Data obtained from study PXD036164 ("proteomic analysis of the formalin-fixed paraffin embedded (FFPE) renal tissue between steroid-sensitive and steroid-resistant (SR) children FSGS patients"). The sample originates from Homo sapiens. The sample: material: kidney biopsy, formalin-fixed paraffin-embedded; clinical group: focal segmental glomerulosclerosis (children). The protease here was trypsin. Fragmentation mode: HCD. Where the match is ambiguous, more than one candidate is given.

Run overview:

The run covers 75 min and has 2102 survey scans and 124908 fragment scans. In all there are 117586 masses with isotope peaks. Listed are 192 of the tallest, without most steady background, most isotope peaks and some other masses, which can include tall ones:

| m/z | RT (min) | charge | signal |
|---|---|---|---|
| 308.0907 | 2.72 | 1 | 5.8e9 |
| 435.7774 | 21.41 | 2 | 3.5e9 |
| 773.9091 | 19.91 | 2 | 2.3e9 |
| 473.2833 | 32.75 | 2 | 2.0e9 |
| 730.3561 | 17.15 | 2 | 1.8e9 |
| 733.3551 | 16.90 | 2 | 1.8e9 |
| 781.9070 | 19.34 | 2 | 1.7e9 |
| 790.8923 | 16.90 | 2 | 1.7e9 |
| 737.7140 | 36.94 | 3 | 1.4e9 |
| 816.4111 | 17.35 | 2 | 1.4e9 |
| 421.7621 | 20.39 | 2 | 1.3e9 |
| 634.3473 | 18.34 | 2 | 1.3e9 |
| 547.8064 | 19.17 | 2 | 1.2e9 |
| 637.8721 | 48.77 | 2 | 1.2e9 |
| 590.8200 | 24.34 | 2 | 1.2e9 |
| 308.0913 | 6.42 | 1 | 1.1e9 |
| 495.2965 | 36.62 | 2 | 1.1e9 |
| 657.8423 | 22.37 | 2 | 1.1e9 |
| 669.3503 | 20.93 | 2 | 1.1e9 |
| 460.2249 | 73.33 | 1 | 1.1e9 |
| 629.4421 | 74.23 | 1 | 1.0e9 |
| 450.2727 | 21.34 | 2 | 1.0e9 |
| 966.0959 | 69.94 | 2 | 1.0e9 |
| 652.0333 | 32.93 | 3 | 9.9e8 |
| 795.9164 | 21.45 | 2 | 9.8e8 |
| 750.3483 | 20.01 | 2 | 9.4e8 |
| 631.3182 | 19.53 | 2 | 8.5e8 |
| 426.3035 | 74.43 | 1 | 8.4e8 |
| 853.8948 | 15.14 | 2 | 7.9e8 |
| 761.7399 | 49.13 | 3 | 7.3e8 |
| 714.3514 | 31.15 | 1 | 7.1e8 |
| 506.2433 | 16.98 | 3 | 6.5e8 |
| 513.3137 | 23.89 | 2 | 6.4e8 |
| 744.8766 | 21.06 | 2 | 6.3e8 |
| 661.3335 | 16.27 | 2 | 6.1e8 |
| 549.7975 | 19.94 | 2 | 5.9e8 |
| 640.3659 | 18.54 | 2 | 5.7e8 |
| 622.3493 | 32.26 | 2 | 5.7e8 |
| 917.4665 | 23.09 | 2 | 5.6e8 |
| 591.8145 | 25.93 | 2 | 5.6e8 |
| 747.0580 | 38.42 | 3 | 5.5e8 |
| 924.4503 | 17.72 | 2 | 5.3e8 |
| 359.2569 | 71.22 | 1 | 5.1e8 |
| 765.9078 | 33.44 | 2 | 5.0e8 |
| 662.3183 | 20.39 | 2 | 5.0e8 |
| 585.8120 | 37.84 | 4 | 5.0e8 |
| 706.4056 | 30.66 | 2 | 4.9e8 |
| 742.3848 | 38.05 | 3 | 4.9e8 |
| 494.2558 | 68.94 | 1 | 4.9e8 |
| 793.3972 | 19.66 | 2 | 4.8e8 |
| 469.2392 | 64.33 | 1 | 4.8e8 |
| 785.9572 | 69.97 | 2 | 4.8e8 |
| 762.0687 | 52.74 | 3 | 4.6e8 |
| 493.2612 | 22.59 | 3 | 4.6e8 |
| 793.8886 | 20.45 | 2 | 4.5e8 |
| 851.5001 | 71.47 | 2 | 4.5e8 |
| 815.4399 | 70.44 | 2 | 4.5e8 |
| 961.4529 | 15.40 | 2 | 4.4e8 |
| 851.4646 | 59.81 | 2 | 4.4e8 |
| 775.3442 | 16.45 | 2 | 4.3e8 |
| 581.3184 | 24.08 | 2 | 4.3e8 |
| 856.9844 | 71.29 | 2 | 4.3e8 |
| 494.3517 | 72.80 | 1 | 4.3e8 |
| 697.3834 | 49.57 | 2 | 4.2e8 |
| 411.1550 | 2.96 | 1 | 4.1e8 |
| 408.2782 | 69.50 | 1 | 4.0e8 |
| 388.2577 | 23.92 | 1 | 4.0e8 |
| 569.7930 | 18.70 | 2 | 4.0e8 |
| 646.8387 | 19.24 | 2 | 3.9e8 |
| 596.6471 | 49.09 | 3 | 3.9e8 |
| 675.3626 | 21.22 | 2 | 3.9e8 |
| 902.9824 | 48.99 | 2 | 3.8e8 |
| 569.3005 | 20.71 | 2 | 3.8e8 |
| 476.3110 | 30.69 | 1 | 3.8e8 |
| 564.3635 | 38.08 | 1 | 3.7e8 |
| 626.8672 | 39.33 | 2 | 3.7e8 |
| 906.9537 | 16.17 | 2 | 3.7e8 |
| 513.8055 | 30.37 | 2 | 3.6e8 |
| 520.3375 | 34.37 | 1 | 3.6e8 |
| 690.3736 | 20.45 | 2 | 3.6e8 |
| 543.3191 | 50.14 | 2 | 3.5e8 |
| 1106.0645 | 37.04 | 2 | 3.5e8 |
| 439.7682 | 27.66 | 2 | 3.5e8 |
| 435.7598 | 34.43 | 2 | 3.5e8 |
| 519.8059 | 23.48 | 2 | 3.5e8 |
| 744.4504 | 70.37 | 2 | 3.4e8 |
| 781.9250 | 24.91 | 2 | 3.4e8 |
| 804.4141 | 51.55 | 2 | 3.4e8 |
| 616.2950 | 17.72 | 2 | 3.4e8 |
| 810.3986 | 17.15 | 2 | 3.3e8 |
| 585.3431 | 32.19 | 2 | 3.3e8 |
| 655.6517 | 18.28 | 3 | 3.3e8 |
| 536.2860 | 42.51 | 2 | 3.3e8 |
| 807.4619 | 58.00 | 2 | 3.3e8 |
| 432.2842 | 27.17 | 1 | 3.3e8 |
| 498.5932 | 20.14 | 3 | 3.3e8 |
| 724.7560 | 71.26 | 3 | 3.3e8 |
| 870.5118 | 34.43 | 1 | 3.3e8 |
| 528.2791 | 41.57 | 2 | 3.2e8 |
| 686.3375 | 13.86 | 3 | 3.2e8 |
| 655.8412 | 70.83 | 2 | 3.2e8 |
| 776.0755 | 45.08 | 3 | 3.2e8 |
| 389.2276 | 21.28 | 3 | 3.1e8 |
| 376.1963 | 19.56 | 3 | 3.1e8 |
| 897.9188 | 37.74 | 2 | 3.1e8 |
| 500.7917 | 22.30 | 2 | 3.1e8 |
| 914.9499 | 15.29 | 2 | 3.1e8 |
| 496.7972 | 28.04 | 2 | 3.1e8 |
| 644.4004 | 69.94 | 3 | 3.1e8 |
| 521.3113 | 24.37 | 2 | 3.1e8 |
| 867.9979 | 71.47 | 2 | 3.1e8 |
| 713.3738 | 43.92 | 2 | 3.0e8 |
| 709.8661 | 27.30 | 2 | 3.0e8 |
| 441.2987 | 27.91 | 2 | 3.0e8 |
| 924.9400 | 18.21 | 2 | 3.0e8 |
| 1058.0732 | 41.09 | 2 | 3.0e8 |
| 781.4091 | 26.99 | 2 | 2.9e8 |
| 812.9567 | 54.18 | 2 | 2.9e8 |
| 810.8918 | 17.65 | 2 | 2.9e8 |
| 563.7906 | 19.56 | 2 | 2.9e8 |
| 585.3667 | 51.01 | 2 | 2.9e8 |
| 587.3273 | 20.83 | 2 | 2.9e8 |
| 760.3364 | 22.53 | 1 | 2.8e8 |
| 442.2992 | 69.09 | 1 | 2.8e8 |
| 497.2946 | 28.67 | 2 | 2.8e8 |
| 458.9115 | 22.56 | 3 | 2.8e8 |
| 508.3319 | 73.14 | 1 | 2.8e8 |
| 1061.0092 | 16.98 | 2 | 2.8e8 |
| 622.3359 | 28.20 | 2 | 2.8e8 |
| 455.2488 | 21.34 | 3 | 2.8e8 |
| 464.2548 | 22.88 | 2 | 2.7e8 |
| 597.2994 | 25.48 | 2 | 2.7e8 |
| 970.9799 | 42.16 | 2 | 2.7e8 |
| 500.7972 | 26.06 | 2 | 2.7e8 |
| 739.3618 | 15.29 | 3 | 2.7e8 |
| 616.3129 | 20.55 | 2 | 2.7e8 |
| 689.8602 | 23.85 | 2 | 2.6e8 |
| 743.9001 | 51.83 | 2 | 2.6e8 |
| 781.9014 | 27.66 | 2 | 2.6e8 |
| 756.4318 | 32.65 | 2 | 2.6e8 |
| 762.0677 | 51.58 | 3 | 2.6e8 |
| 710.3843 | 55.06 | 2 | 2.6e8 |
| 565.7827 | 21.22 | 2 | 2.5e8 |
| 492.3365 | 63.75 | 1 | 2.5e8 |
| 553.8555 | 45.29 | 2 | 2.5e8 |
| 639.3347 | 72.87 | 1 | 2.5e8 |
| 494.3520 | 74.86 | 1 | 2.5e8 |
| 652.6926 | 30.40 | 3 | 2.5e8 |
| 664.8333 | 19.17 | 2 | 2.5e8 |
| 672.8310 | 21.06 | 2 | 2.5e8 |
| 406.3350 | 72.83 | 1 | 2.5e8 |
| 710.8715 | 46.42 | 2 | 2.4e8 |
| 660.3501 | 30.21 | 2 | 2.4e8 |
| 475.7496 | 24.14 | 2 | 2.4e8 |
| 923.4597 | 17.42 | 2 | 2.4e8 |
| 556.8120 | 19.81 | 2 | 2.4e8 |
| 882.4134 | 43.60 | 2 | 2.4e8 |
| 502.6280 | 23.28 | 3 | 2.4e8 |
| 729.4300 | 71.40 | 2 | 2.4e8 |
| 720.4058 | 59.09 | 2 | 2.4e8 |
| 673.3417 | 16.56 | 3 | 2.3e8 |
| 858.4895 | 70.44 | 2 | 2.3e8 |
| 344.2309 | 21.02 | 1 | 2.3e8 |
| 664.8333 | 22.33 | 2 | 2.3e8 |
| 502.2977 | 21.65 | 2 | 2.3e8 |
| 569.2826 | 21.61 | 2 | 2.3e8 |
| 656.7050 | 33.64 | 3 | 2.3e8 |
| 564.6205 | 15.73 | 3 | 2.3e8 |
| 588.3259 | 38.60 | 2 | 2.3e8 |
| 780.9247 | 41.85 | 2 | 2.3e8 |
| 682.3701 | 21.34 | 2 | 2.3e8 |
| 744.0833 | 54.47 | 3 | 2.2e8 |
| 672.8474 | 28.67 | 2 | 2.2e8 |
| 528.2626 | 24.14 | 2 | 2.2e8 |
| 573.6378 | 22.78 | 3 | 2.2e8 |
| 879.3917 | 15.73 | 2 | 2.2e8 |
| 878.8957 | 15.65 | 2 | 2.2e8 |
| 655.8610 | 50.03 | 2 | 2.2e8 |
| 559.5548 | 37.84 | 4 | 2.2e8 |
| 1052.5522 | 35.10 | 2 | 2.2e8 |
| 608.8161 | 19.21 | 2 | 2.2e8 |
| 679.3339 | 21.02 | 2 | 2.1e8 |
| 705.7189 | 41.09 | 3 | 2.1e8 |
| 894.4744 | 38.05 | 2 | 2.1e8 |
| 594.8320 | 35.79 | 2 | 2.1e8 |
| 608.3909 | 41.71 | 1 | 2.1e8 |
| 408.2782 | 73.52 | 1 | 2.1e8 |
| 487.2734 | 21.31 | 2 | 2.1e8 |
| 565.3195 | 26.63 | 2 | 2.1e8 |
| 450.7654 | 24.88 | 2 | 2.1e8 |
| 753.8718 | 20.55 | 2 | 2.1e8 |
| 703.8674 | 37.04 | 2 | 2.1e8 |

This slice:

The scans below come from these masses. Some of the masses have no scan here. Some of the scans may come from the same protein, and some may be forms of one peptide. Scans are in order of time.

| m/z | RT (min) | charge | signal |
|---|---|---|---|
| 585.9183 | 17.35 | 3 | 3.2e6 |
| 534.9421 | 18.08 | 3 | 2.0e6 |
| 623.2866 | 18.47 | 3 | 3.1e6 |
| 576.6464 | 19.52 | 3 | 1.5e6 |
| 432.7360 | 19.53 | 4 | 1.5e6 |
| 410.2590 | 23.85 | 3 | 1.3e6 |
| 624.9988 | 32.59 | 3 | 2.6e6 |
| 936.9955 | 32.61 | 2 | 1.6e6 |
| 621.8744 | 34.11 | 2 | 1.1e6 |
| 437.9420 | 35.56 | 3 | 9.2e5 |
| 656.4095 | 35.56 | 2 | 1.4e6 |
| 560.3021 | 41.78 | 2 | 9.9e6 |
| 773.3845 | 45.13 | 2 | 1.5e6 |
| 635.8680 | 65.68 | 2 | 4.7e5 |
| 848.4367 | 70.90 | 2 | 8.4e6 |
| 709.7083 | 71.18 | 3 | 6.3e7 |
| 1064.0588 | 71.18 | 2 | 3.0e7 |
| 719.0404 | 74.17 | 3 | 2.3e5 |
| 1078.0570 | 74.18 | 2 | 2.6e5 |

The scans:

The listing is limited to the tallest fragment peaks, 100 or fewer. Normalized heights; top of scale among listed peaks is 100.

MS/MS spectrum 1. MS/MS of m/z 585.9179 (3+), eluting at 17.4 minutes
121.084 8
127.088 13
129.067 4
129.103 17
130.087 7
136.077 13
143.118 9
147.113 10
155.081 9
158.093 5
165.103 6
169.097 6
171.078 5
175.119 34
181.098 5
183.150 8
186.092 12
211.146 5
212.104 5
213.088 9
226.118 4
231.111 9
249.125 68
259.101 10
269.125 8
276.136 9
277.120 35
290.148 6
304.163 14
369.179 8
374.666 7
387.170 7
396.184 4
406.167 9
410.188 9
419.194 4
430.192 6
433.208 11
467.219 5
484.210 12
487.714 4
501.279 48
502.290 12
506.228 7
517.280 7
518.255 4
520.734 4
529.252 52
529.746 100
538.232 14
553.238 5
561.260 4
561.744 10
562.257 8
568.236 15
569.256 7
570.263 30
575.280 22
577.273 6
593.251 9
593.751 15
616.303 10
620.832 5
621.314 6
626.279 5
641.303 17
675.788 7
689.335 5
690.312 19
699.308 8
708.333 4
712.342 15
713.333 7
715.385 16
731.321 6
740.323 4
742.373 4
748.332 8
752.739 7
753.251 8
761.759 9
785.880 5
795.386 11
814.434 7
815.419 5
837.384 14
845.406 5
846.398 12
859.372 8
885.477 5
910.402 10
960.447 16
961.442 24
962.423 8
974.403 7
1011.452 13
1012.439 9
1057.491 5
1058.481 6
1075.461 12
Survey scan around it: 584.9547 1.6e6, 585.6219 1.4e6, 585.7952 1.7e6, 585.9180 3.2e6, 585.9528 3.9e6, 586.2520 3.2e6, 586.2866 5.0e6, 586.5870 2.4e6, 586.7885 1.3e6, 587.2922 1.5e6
Best candidate: FEEFQTDM(ox)AAHEER
Conf.: 0.99
Annotation:
y1	175.119
y2	304.163
y3	433.208
y4	570.263
y5	641.303
y6	712.342
y7	859.372
y7(2+)	430.192
y8	974.403
y8(2+)	487.714
y9	1075.461
y9(2+)	538.232
y11(2+)	675.788
y12(2+)	740.323
b2	277.120
b3	406.167
b4	553.238
y1-NH3	158.093
y8-CH4SO	910.402
y9-CH4SO	1011.452
y9-CH4SO(2+)	506.228
y10-H2O(2+)	593.251
y10-NH3(2+)	593.751
y12-H2O(2+)	731.321
a2	249.125

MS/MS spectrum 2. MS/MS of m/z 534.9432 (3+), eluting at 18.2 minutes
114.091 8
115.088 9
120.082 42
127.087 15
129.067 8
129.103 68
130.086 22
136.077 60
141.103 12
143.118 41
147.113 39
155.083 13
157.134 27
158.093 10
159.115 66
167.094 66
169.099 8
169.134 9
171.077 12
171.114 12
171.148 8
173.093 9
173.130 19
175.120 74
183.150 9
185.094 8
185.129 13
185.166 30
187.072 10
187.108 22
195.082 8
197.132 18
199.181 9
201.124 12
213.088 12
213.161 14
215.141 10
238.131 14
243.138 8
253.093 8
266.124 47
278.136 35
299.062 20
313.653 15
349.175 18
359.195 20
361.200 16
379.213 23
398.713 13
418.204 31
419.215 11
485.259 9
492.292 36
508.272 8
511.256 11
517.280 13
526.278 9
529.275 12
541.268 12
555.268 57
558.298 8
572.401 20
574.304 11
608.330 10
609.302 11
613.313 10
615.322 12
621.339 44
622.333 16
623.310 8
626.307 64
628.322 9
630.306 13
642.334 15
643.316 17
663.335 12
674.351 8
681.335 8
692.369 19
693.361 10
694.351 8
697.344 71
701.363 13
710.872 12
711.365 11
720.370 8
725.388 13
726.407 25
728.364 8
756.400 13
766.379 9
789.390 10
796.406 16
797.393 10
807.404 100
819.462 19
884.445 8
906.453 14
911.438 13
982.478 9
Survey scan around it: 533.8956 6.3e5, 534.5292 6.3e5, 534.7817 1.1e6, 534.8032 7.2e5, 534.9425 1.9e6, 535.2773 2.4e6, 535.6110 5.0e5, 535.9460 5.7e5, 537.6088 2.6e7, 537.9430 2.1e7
Best candidate: H(cam)ALLEADVAAHQDR
Conf.: 0.65
Competing matches: (cam)-HALLEADVAAHQDR (0.10); none of these (0.25)
The peaks do not settle the modification site.
Annotation (best match):
y1	175.120
y3	418.204
y4	555.268
y4(2+)	278.136
y5	626.307
y5(2+)	313.653
y6	697.344
y6(2+)	349.175
y7	796.406
y7(2+)	398.713
y8	911.438
y9	982.478
b2	266.124
b3	379.213
b4	492.292
b5	621.339
b6	692.369
b7	807.404
b8	906.453
y1-NH3	158.093
b3-H2O	361.200
b6-H2O	674.351
b7-H2O	789.390
a1	167.094
a2	238.131
parent-NH3(3+)	529.275
VA-CO internal	143.118
AL-CO internal	157.134
VA internal	171.114
AL internal	185.129
AD internal	187.072
LE-CO internal	215.141
LE internal	243.138

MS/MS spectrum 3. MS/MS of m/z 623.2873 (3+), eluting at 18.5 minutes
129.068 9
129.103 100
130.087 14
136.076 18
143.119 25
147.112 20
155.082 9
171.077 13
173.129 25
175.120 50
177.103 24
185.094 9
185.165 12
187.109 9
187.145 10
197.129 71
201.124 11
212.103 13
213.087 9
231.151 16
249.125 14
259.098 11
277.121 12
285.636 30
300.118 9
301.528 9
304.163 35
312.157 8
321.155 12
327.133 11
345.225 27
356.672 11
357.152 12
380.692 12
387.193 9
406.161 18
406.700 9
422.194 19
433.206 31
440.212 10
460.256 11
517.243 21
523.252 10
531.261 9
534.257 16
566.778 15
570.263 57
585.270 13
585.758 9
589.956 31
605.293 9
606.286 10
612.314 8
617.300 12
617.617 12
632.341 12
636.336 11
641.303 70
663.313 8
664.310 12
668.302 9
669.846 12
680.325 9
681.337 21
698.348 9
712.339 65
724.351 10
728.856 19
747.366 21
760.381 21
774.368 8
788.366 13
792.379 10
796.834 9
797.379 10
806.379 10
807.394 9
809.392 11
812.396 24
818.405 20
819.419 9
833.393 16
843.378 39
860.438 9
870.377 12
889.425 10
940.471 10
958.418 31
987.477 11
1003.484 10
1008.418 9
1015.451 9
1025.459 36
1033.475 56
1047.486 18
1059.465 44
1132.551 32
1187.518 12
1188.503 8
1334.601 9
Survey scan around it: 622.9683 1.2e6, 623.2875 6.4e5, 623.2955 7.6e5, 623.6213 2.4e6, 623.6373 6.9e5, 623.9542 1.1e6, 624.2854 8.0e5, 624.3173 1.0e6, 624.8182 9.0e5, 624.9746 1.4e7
Against scan 1, this peptide measures about 112.11 Da heavier. The peaks in common include scan 1's y1, y2, y3, y4, y5 and y6.
Best candidate: KFEEFQTDMAAHEER
Conf.: 0.99
Annotation:
y1	175.120
y2	304.163
y3	433.206
y4	570.263
y4(2+)	285.636
y5	641.303
y5(2+)	321.155
y6	712.339
y6(2+)	356.672
y7	843.378
y7(2+)	422.194
y8	958.418
y9	1059.465
y10	1187.518
y11	1334.601
y13(2+)	796.834
y14(2+)	870.377
b4	534.257
b5	681.337
b6	809.392
b8	1025.459
y4-NH3(2+)	277.121
b5-H2O	663.313
b5-NH3	664.310
b8-NH3	1008.418
parent-NH3(3+)	617.617
FEE internal	406.161

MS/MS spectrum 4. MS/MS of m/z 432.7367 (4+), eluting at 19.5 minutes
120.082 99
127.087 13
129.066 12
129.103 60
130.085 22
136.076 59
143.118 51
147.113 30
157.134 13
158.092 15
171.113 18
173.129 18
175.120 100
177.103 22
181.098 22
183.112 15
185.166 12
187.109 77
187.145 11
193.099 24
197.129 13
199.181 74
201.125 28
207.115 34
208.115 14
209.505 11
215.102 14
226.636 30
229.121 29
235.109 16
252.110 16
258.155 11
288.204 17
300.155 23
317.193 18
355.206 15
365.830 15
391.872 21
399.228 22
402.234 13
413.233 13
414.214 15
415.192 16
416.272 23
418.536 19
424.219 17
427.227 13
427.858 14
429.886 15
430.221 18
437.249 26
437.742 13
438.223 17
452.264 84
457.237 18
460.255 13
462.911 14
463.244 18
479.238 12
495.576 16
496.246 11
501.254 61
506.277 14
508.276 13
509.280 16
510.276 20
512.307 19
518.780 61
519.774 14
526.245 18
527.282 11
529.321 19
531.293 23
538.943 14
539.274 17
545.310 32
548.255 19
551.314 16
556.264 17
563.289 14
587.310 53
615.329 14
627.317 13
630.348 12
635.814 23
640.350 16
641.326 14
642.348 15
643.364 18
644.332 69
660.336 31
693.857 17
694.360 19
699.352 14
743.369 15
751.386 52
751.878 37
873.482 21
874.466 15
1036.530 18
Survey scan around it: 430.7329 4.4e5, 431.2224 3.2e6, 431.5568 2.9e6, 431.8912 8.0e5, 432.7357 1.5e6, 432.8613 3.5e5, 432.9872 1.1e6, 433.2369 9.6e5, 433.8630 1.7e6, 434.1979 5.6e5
Best candidate: LIDVNHYAK(me)DEVAAR
Conf.: 0.85
Competing matches: none of these (0.15)
Annotation:
y1	175.120
y3	317.193
y5	545.310
y6	660.336
y8	873.482
y8(2+)	437.249
y9	1036.530
y9(2+)	518.780
y10(2+)	587.310
y10(3+)	391.872
y11(2+)	644.332
y11(3+)	429.886
y12(2+)	693.857
y12(3+)	462.911
y13(2+)	751.386
y13(3+)	501.254
y14(3+)	538.943
b11(3+)	438.223
y1-NH3	158.092
y4-NH3	399.228
y11-NH3(2+)	635.814
a2	199.181
EVA internal	300.155
immonium Y	136.076
y11(3+) M+1	430.221
y12(3+) M+1	463.244
y14(3+) M+1	539.274
y12(2+) M+1	694.360

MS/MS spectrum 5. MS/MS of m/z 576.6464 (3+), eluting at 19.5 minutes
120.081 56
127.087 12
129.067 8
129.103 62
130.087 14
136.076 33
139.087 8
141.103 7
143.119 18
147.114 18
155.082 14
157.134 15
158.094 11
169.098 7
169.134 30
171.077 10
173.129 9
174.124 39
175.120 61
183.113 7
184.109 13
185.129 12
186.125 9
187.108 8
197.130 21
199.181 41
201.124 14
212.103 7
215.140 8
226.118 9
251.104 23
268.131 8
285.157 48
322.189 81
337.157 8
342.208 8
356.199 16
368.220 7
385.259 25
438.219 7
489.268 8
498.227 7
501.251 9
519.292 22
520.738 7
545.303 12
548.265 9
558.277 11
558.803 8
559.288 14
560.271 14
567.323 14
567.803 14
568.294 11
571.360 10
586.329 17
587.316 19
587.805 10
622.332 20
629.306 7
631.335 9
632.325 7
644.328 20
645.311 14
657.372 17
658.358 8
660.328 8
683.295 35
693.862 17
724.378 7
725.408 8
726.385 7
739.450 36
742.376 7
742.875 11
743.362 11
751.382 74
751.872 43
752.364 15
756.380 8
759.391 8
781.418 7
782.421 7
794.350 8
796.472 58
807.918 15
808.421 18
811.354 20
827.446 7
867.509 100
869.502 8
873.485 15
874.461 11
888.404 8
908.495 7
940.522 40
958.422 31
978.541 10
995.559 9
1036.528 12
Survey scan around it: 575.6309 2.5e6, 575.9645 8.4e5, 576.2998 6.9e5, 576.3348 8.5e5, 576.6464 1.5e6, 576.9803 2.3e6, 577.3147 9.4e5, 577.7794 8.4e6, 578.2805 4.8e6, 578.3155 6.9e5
Same neutral mass as scan 4, at another charge and at about the same time. The peaks in common include that scan's y5, y6, y8, y9, y11(2+), y12(2+), y13(2+) and y13(3+).
Best candidate: LIDVNHYAK(me)DEVAAR
Conf.: 0.85
Competing matches: none of these (0.15)
Annotation:
y1	175.120
y5	545.303
y6	660.328
y8	873.485
y9	1036.528
y11(2+)	644.328
y12(2+)	693.862
y13(2+)	751.382
y13(3+)	501.251
y14(2+)	807.918
b3	342.208
y1-NH3	158.094
y13-H2O(2+)	742.376
y13-NH3(2+)	742.875
a2	199.181
immonium Y	136.076
y14(2+) M+1	808.421

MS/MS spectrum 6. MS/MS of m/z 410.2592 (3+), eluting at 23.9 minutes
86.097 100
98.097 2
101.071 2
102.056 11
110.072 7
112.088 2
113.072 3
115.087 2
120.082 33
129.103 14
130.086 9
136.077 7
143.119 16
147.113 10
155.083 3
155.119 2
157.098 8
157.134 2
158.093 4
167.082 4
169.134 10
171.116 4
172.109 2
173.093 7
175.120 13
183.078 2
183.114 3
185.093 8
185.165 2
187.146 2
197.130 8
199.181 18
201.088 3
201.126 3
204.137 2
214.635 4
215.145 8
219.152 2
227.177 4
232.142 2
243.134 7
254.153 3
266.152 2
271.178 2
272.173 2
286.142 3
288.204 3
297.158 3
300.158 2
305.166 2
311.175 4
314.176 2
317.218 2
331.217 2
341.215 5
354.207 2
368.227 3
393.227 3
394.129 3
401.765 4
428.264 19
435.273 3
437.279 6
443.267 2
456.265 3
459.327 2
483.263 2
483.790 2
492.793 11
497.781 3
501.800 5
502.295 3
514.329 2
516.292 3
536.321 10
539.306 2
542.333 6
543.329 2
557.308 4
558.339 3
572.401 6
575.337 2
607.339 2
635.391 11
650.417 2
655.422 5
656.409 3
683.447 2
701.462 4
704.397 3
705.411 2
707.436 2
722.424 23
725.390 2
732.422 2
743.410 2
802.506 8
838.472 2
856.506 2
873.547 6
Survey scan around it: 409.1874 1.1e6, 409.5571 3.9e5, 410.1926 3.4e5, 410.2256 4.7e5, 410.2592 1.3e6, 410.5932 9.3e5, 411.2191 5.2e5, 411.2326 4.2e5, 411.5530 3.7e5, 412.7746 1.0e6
Best candidate: LLEATELK(me)GIK
Conf.: 0.85
Competing matches: none of these (0.15)
Annotation:
y1	147.113
y3	317.218
y4	459.327
y6	701.462
y7	802.506
y8	873.547
y8(2+)	437.279
y9(2+)	501.800
y10(2+)	558.339
b2	227.177
y1-H2O	129.103
y1-NH3	130.086
y6-H2O	683.447
y8-NH3	856.506
y8-H2O(2+)	428.264
y9-H2O(2+)	492.793
a2	199.181
immonium L/I	86.097
immonium E	102.056

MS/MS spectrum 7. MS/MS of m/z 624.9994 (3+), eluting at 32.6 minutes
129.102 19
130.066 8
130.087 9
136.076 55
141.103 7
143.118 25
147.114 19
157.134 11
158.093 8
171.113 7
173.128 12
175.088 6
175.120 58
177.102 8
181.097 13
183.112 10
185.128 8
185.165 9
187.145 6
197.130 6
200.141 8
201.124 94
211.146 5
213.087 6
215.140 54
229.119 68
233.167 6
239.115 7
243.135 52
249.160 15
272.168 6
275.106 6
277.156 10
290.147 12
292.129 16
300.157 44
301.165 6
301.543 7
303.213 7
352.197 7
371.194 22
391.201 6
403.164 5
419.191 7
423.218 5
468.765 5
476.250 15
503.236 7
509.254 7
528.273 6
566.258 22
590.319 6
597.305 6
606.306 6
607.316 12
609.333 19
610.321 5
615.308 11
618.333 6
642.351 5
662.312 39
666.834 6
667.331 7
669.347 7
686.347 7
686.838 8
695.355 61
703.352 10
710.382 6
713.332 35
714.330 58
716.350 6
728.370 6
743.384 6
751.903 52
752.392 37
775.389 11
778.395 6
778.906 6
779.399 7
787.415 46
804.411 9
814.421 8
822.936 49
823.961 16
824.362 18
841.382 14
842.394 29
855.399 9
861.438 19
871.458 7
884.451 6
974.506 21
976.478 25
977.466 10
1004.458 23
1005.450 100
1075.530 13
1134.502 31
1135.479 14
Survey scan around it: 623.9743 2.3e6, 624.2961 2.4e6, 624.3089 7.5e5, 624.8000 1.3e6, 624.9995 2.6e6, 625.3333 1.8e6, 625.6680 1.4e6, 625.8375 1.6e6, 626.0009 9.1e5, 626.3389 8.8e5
Best candidate: DLAALGDK(me)VNSLGETAER
Conf.: 0.85
Competing matches: none of these (0.15)
Annotation:
y1	175.120
y4	476.250
y6	662.312
y7	775.389
y9	976.478
y10	1075.530
y11(2+)	609.333
y13(2+)	695.355
y14(2+)	751.903
y15(2+)	787.415
y16(2+)	822.936
b2	229.119
b3	300.157
b4	371.194
y1-NH3	158.093
y13-H2O(2+)	686.347
y13-NH3(2+)	686.838
y14-NH3(2+)	743.384
y15-NH3(2+)	778.906
y16-NH3(2+)	814.421
a2	201.124

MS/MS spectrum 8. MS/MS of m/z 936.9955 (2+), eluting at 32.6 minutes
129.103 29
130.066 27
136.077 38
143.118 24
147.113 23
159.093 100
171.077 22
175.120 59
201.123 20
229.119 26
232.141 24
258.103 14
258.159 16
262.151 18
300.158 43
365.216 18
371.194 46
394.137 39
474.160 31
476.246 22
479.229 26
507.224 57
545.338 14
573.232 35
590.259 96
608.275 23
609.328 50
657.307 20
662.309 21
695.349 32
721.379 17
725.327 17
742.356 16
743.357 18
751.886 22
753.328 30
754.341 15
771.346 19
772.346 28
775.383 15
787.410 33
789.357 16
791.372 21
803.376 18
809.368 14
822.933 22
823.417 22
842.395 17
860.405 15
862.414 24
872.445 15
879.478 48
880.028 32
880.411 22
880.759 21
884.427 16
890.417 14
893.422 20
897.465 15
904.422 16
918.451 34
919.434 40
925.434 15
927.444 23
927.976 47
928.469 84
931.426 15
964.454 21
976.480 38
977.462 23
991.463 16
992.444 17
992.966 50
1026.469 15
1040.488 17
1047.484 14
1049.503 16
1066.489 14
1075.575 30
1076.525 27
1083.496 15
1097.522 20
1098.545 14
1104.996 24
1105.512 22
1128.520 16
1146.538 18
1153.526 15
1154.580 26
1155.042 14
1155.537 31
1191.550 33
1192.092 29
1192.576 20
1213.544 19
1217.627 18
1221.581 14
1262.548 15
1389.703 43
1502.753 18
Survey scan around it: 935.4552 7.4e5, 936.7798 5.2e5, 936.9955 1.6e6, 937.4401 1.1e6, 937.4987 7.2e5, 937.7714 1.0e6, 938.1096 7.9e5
The same neutral mass as scan 7, at another charge and at about the same time. The peaks in common include that scan's y6, y7, y9, y11(2+), y13(2+), y14(2+), y15(2+) and y16(2+).
Best candidate: DLAALGDK(me)VNSLGETAER
Conf.: 0.85
Competing matches: none of these (0.15)
Annotation:
y1	175.120
y4	476.246
y6	662.309
y7	775.383
y8	862.414
y9	976.480
y11	1217.627
y11(2+)	609.328
y13	1389.703
y13(2+)	695.349
y14	1502.753
y14(2+)	751.886
y15(2+)	787.410
y16(2+)	822.933
y17(2+)	879.478
b2	229.119
b3	300.158
b4	371.194
a2	201.123
parent-H2O(2+)	927.976
parent-NH3(2+)	928.469

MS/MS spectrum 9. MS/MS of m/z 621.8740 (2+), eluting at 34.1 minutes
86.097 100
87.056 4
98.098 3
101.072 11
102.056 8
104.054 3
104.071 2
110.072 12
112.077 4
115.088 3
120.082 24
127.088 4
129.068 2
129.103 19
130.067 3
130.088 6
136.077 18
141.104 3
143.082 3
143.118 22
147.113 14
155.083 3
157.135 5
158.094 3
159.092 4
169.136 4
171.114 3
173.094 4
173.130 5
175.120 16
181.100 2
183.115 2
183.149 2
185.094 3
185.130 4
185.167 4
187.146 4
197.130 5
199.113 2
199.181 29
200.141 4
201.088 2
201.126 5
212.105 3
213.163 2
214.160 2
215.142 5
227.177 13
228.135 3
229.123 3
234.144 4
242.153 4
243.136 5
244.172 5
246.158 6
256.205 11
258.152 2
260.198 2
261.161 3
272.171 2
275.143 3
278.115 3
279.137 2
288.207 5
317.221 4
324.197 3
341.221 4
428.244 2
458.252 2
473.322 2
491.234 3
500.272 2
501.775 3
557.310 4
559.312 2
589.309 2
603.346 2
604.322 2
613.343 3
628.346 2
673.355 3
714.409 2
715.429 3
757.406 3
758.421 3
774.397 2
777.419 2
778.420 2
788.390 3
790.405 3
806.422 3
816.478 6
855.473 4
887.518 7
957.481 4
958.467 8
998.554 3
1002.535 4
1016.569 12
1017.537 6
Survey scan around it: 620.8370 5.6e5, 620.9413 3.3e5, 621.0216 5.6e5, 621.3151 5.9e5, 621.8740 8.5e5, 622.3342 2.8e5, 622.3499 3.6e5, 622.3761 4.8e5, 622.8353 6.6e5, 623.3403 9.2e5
Compared with scan 6, this peptide measures about 13.98 Da heavier. Recurring here: scan 6's b2, y1 and y3. Moved by the same mass: that scan's y6 to 715.429, y7 to 816.478, y8 to 887.518.
Best candidate: LLEATELK(fo)GIK
Conf.: 0.90
Annotation:
y1	147.113
y2	260.198
y3	317.221
y6	715.429
y7	816.478
y8	887.518
y9	1016.569
b2	227.177
y1-H2O	129.103
y1-NH3	130.088
y9-H2O	998.554
y9-NH3(2+)	500.272
a2	199.181
immonium L/I	86.097
immonium E	102.056

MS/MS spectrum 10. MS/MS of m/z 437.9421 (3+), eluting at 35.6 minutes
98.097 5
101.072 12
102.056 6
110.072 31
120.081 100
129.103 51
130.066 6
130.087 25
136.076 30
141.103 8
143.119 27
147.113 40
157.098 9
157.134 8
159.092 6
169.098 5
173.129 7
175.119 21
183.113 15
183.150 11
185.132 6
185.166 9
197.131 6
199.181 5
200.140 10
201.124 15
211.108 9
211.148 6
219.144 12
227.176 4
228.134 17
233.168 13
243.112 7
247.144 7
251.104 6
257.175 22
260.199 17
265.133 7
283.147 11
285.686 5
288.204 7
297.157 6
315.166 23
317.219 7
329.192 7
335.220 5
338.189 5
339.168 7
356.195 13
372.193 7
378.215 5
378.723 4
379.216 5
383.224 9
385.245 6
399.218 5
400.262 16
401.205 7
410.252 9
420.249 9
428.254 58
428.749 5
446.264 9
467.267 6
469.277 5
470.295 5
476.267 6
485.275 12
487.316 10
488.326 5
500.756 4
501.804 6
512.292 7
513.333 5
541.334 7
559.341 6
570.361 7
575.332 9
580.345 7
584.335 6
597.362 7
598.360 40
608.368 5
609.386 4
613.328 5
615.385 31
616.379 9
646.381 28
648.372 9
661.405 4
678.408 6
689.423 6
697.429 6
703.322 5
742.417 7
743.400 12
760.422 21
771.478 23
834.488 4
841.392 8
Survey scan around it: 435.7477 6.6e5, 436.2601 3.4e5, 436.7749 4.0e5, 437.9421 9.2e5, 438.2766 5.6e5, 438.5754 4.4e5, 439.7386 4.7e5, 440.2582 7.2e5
Best candidate: GK(me)DLIGVQNLLK
Conf.: 0.85
Competing matches: none of these (0.15)
Annotation:
y1	147.113
y2	260.199
y5	615.385
y7	771.478
b2	200.140
b3	315.166
b4	428.254
b5	541.334
b6	598.360
b7	697.429
y1-H2O	129.103
y1-NH3	130.087
y4-NH3	470.295
b2-NH3	183.113
b3-H2O	297.157
b6-H2O	580.345
a6	570.361
QNL internal	356.195
QNLL internal	469.277
immonium Q	101.072

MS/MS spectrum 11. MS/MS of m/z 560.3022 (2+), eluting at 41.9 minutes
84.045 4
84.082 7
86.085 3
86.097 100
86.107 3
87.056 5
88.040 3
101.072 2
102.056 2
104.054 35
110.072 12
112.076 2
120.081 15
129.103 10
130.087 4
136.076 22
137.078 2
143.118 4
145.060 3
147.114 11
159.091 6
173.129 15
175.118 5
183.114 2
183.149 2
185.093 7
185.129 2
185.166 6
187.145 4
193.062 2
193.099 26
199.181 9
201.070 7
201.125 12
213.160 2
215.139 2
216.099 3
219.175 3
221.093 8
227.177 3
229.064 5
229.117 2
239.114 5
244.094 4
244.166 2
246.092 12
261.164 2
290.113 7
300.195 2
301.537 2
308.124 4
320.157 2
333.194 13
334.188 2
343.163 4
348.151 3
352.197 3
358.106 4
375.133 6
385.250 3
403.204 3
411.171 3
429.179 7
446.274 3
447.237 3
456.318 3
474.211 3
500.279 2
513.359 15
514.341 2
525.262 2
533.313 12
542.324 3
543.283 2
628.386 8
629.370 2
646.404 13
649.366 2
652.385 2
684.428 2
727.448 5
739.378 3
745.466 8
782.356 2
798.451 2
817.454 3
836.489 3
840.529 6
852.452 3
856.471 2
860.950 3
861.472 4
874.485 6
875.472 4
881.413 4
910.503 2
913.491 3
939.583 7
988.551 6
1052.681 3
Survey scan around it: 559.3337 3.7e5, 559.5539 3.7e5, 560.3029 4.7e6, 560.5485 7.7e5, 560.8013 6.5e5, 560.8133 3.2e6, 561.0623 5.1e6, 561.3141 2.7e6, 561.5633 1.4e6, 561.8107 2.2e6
Best candidate: MNEVISLWK
Conf.: 0.99
Annotation:
y1	147.114
y2	333.194
y3	446.274
y4	533.313
y5	646.404
y6	745.466
y8	988.551
b2	246.092
b3	375.133
b4	474.211
y1-H2O	129.103
y1-NH3	130.087
y5-H2O	628.386
y5-NH3	629.370
y6-H2O	727.448
b2-NH3	229.064
b3-NH3	358.106
IS-CO internal	173.129
IS-H2O internal	183.114
VI-CO internal	185.166
IS internal	201.125
VI internal	213.160
NE-CO internal	216.099
NE internal	244.094
VIS internal	300.195
NEV internal	343.163
immonium E-H2O	84.045
immonium K-NH3	84.082
immonium L/I	86.097
immonium N	87.056
immonium E	102.056
immonium M	104.054
immonium W	159.091

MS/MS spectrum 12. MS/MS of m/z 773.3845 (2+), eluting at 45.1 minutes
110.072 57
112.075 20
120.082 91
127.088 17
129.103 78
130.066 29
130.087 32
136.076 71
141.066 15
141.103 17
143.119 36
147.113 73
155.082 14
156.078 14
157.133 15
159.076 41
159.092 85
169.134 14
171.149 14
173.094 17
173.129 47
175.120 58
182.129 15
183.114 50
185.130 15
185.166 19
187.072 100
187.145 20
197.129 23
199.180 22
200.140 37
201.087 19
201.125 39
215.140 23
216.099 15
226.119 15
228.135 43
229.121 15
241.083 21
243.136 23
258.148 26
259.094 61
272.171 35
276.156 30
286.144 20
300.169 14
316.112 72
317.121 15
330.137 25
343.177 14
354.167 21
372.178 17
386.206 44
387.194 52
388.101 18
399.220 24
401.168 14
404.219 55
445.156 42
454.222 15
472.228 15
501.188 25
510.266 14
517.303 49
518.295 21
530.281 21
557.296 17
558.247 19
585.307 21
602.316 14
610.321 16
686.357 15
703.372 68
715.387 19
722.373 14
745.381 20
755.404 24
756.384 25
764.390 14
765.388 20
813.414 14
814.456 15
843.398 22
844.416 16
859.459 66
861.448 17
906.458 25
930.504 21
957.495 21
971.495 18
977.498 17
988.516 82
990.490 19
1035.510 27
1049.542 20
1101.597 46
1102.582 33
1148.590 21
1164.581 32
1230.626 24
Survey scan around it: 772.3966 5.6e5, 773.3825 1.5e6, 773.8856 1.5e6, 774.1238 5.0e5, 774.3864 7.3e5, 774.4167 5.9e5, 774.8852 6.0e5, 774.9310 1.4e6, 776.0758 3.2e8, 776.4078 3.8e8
Best candidate: DAEELEK(fo)WIQEK
Conf.: 0.90
Annotation:
y1	147.113
y2	276.156
y3	404.219
y4	517.303
y5	703.372
y6	859.459
y7	988.516
y8	1101.597
y9	1230.626
b2	187.072
b3	316.112
b4	445.156
b5	558.247
y1-H2O	129.103
y1-NH3	130.087
y2-H2O	258.148
y3-H2O	386.206
y3-NH3	387.194
y5-NH3	686.357
y7-NH3	971.495
a2	159.076
EEL-H2O internal	354.167
EEL internal	372.178
LEK(fo)W internal	585.307
immonium W	159.092

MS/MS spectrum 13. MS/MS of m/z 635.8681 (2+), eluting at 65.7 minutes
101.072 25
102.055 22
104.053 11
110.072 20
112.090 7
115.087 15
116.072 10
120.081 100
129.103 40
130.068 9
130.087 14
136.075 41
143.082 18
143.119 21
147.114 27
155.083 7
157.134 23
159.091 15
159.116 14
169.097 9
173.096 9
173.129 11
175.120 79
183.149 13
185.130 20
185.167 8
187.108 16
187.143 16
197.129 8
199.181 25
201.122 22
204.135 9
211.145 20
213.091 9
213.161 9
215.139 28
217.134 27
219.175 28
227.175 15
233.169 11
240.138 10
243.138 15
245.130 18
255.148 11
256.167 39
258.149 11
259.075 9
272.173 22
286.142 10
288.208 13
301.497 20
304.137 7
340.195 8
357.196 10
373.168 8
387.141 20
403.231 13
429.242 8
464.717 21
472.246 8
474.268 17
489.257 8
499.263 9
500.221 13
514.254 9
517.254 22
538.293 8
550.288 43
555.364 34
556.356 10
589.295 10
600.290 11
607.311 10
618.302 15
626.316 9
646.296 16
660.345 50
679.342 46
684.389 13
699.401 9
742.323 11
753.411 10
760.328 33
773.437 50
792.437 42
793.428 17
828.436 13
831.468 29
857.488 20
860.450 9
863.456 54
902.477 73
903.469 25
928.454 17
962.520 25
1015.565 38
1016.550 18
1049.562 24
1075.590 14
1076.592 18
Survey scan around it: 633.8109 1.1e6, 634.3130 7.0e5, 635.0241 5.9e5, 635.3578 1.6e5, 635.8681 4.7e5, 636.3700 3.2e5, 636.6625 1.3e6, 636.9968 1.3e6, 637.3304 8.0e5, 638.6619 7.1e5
Best candidate: AALLELWE(cam)LR
Conf.: 0.90
Annotation:
y1	175.120
y2	288.208
y3	474.268
y4	660.345
y5	773.437
y6	902.477
y7	1015.565
b2	143.082
b3	256.167
a2	115.087
immonium E	102.055
immonium W	159.091

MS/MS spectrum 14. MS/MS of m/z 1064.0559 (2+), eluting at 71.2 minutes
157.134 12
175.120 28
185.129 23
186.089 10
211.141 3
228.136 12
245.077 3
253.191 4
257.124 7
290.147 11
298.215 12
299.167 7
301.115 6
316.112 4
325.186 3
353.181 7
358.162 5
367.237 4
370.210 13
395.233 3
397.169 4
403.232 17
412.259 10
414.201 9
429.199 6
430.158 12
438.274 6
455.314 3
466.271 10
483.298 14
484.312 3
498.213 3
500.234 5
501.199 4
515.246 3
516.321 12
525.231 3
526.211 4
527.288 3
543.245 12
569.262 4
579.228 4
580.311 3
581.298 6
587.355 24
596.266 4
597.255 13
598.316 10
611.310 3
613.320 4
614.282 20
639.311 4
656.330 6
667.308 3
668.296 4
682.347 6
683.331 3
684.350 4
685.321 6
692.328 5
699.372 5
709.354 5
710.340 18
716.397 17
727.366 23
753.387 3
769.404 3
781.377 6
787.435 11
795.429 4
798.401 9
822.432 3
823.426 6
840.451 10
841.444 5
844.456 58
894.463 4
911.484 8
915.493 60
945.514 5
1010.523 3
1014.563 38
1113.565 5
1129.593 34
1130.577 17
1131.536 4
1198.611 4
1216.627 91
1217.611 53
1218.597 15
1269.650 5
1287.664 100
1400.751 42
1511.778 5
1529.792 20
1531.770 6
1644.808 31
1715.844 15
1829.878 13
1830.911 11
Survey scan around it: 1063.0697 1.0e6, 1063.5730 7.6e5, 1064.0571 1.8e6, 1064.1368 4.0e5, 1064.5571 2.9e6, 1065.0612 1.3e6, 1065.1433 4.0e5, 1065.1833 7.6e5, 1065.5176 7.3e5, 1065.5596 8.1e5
Best candidate: ALINADELASDVAGAEALLDR
Conf.: 0.99
Annotation:
y1	175.120
y2	290.147
y3	403.232
y4	516.321
y5	587.355
y6	716.397
y7	787.435
y8	844.456
y9	915.493
y10	1014.563
y11	1129.593
y12	1216.627
y13	1287.664
y14	1400.751
y15	1529.792
y16	1644.808
y17	1715.844
y18	1829.878
b2	185.129
b3	298.215
b4	412.259
b5	483.298
b6	598.316
b7	727.366
b8	840.451
b9	911.484
y6-NH3	699.372
y12-H2O	1198.611
y13-H2O	1269.650
y15-H2O	1511.778
b4-NH3	395.233
b5-NH3	466.271
b6-H2O	580.311
b6-NH3	581.298
b7-H2O	709.354
b7-NH3	710.340
b8-H2O	822.432
b8-NH3	823.426
b9-NH3	894.463
a2	157.134
NA internal	186.089
IN internal	228.136
DE internal	245.077
NAD internal	301.115
DEL internal	358.162
INAD internal	414.201
ADEL internal	429.199
NADE internal	430.158

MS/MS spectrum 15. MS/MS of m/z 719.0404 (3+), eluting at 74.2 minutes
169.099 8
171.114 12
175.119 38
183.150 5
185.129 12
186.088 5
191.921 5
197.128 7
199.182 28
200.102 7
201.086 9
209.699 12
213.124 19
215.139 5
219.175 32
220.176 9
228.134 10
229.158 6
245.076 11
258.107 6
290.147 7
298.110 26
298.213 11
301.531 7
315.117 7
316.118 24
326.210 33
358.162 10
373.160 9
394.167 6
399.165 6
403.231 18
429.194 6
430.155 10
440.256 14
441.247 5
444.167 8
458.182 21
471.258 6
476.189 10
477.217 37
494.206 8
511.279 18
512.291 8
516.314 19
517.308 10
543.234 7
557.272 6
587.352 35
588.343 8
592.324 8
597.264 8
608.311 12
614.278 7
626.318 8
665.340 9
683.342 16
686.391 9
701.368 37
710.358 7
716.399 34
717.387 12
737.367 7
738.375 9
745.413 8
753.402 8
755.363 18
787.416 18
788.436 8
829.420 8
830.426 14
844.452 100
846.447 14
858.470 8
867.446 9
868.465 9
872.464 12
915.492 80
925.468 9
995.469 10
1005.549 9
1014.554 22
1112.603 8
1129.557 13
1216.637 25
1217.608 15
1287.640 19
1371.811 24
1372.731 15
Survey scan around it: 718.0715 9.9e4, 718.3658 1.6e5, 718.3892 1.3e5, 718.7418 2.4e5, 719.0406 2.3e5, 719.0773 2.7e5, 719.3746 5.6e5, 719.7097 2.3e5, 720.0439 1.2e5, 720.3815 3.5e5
Against scan 14, the neutral mass is about 28.00 Da heavier. Recurring here: scan 14's y4, y5, y6, y8, y9, y10, y12 and y13. Shifted by that mass: that scan's b3 to 326.210, b4 to 440.256, b6 to 626.318, b7 to 755.363.
Best candidate: (fo)-ALINADELASDVAGAEALLDR
Conf.: 0.85
Competing matches: none of these (0.15)
Annotation:
y1	175.119
y2	290.147
y3	403.231
y4	516.314
y5	587.352
y6	716.399
y7	787.416
y8	844.452
y9	915.492
y10	1014.554
y12	1216.637
y13	1287.640
b2	213.124
b3	326.210
b4	440.256
b5	511.279
b6	626.318
b7	755.363
b6-H2O	608.311
a2	185.129
a3	298.213
VA internal	171.114
NA internal	186.088
AGA internal	200.102
AE internal	201.086
IN internal	228.134
DE internal	245.076
GAE internal	258.107
DEL internal	358.162
NADE internal	430.155

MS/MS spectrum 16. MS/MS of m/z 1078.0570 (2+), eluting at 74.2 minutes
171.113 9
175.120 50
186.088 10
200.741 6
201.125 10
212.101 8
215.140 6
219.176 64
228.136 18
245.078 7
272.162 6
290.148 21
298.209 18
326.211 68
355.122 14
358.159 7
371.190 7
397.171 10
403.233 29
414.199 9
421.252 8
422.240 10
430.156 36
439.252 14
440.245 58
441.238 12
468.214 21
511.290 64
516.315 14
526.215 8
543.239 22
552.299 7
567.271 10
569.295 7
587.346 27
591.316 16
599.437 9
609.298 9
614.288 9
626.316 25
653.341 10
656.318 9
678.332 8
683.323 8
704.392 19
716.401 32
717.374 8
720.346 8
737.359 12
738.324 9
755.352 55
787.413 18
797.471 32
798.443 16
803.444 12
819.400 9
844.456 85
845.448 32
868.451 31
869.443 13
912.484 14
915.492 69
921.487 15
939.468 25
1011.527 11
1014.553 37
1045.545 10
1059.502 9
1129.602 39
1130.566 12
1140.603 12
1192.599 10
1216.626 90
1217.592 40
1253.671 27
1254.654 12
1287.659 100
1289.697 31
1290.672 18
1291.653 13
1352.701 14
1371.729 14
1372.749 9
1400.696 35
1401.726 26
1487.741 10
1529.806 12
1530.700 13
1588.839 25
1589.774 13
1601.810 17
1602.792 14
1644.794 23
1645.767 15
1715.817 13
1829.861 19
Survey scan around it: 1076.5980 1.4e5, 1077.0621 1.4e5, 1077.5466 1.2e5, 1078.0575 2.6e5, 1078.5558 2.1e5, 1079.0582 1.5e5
Same neutral mass as scan 15, at another charge and at about the same time. Shared peaks include that scan's y4, y5, y6, y8, y9, y10, y12 and y13.
Best candidate: (fo)-ALINADELASDVAGAEALLDR
Conf.: 0.85
Competing matches: none of these (0.15)
Annotation:
y1	175.120
y2	290.148
y3	403.233
y4	516.315
y5	587.346
y6	716.401
y8	844.456
y9	915.492
y10	1014.553
y11	1129.602
y12	1216.626
y13	1287.659
y15	1529.806
y16	1644.794
y17	1715.817
y18	1829.861
b3	326.211
b4	440.245
b5	511.290
b6	626.316
b7	755.352
b8	868.451
b9	939.468
b4-H2O	422.240
b6-NH3	609.298
b7-H2O	737.359
b7-NH3	738.324
a3	298.209
VA internal	171.113
NA internal	186.088
IN internal	228.136
DE internal	245.078
LAS internal	272.162
DEL internal	358.159
INAD internal	414.199
NADE internal	430.156

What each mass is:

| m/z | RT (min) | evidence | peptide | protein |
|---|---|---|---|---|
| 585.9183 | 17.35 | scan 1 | FEEFQTDM(ox)AAHEER | SPTAN1 |
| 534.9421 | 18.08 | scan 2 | H(cam)ALLEADVAAHQDR (uncertain) | SPTAN1, if the peptide is right |
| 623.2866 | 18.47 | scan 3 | KFEEFQTDMAAHEER | SPTAN1 |
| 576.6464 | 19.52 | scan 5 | LIDVNHYAK(me)DEVAAR | SPTAN1 |
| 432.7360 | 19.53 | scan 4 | LIDVNHYAK(me)DEVAAR | SPTAN1 |
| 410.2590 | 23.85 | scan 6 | LLEATELK(me)GIK | SPTAN1 |
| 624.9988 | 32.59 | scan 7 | DLAALGDK(me)VNSLGETAER | SPTAN1 |
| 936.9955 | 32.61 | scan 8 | DLAALGDK(me)VNSLGETAER | SPTAN1 |
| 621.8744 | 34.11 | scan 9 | LLEATELK(fo)GIK | SPTAN1 |
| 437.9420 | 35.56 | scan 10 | GK(me)DLIGVQNLLK | SPTAN1 |
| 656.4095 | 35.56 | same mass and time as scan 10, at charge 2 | GK(me)DLIGVQNLLK | SPTAN1 |
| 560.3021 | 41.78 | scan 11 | MNEVISLWK | SPTAN1 |
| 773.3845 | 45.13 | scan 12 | DAEELEK(fo)WIQEK | SPTAN1 |
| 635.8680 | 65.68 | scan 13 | AALLELWE(cam)LR | SPTAN1 |
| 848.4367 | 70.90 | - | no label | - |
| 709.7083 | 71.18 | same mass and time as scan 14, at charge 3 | ALINADELASDVAGAEALLDR | SPTAN1 |
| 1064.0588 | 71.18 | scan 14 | ALINADELASDVAGAEALLDR | SPTAN1 |
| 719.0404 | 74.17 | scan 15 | (fo)-ALINADELASDVAGAEALLDR | SPTAN1 |
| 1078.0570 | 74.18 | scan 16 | (fo)-ALINADELASDVAGAEALLDR | SPTAN1 |

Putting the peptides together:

- Scans 1, 3, 4, 5, 6, 7, 8, 9, 10, 11, 12, 13, 14, 15 and 16: 10 peptides of Spectrin alpha chain, non-erythrocytic 1 (SPTAN1, Q13813). These scans cover residues 52-63, 190-204, 382-402, 450-459, 638-661, 663-673, 813-824 and 1281-1298 of its 2472 residues. Scan 2 may belong here too.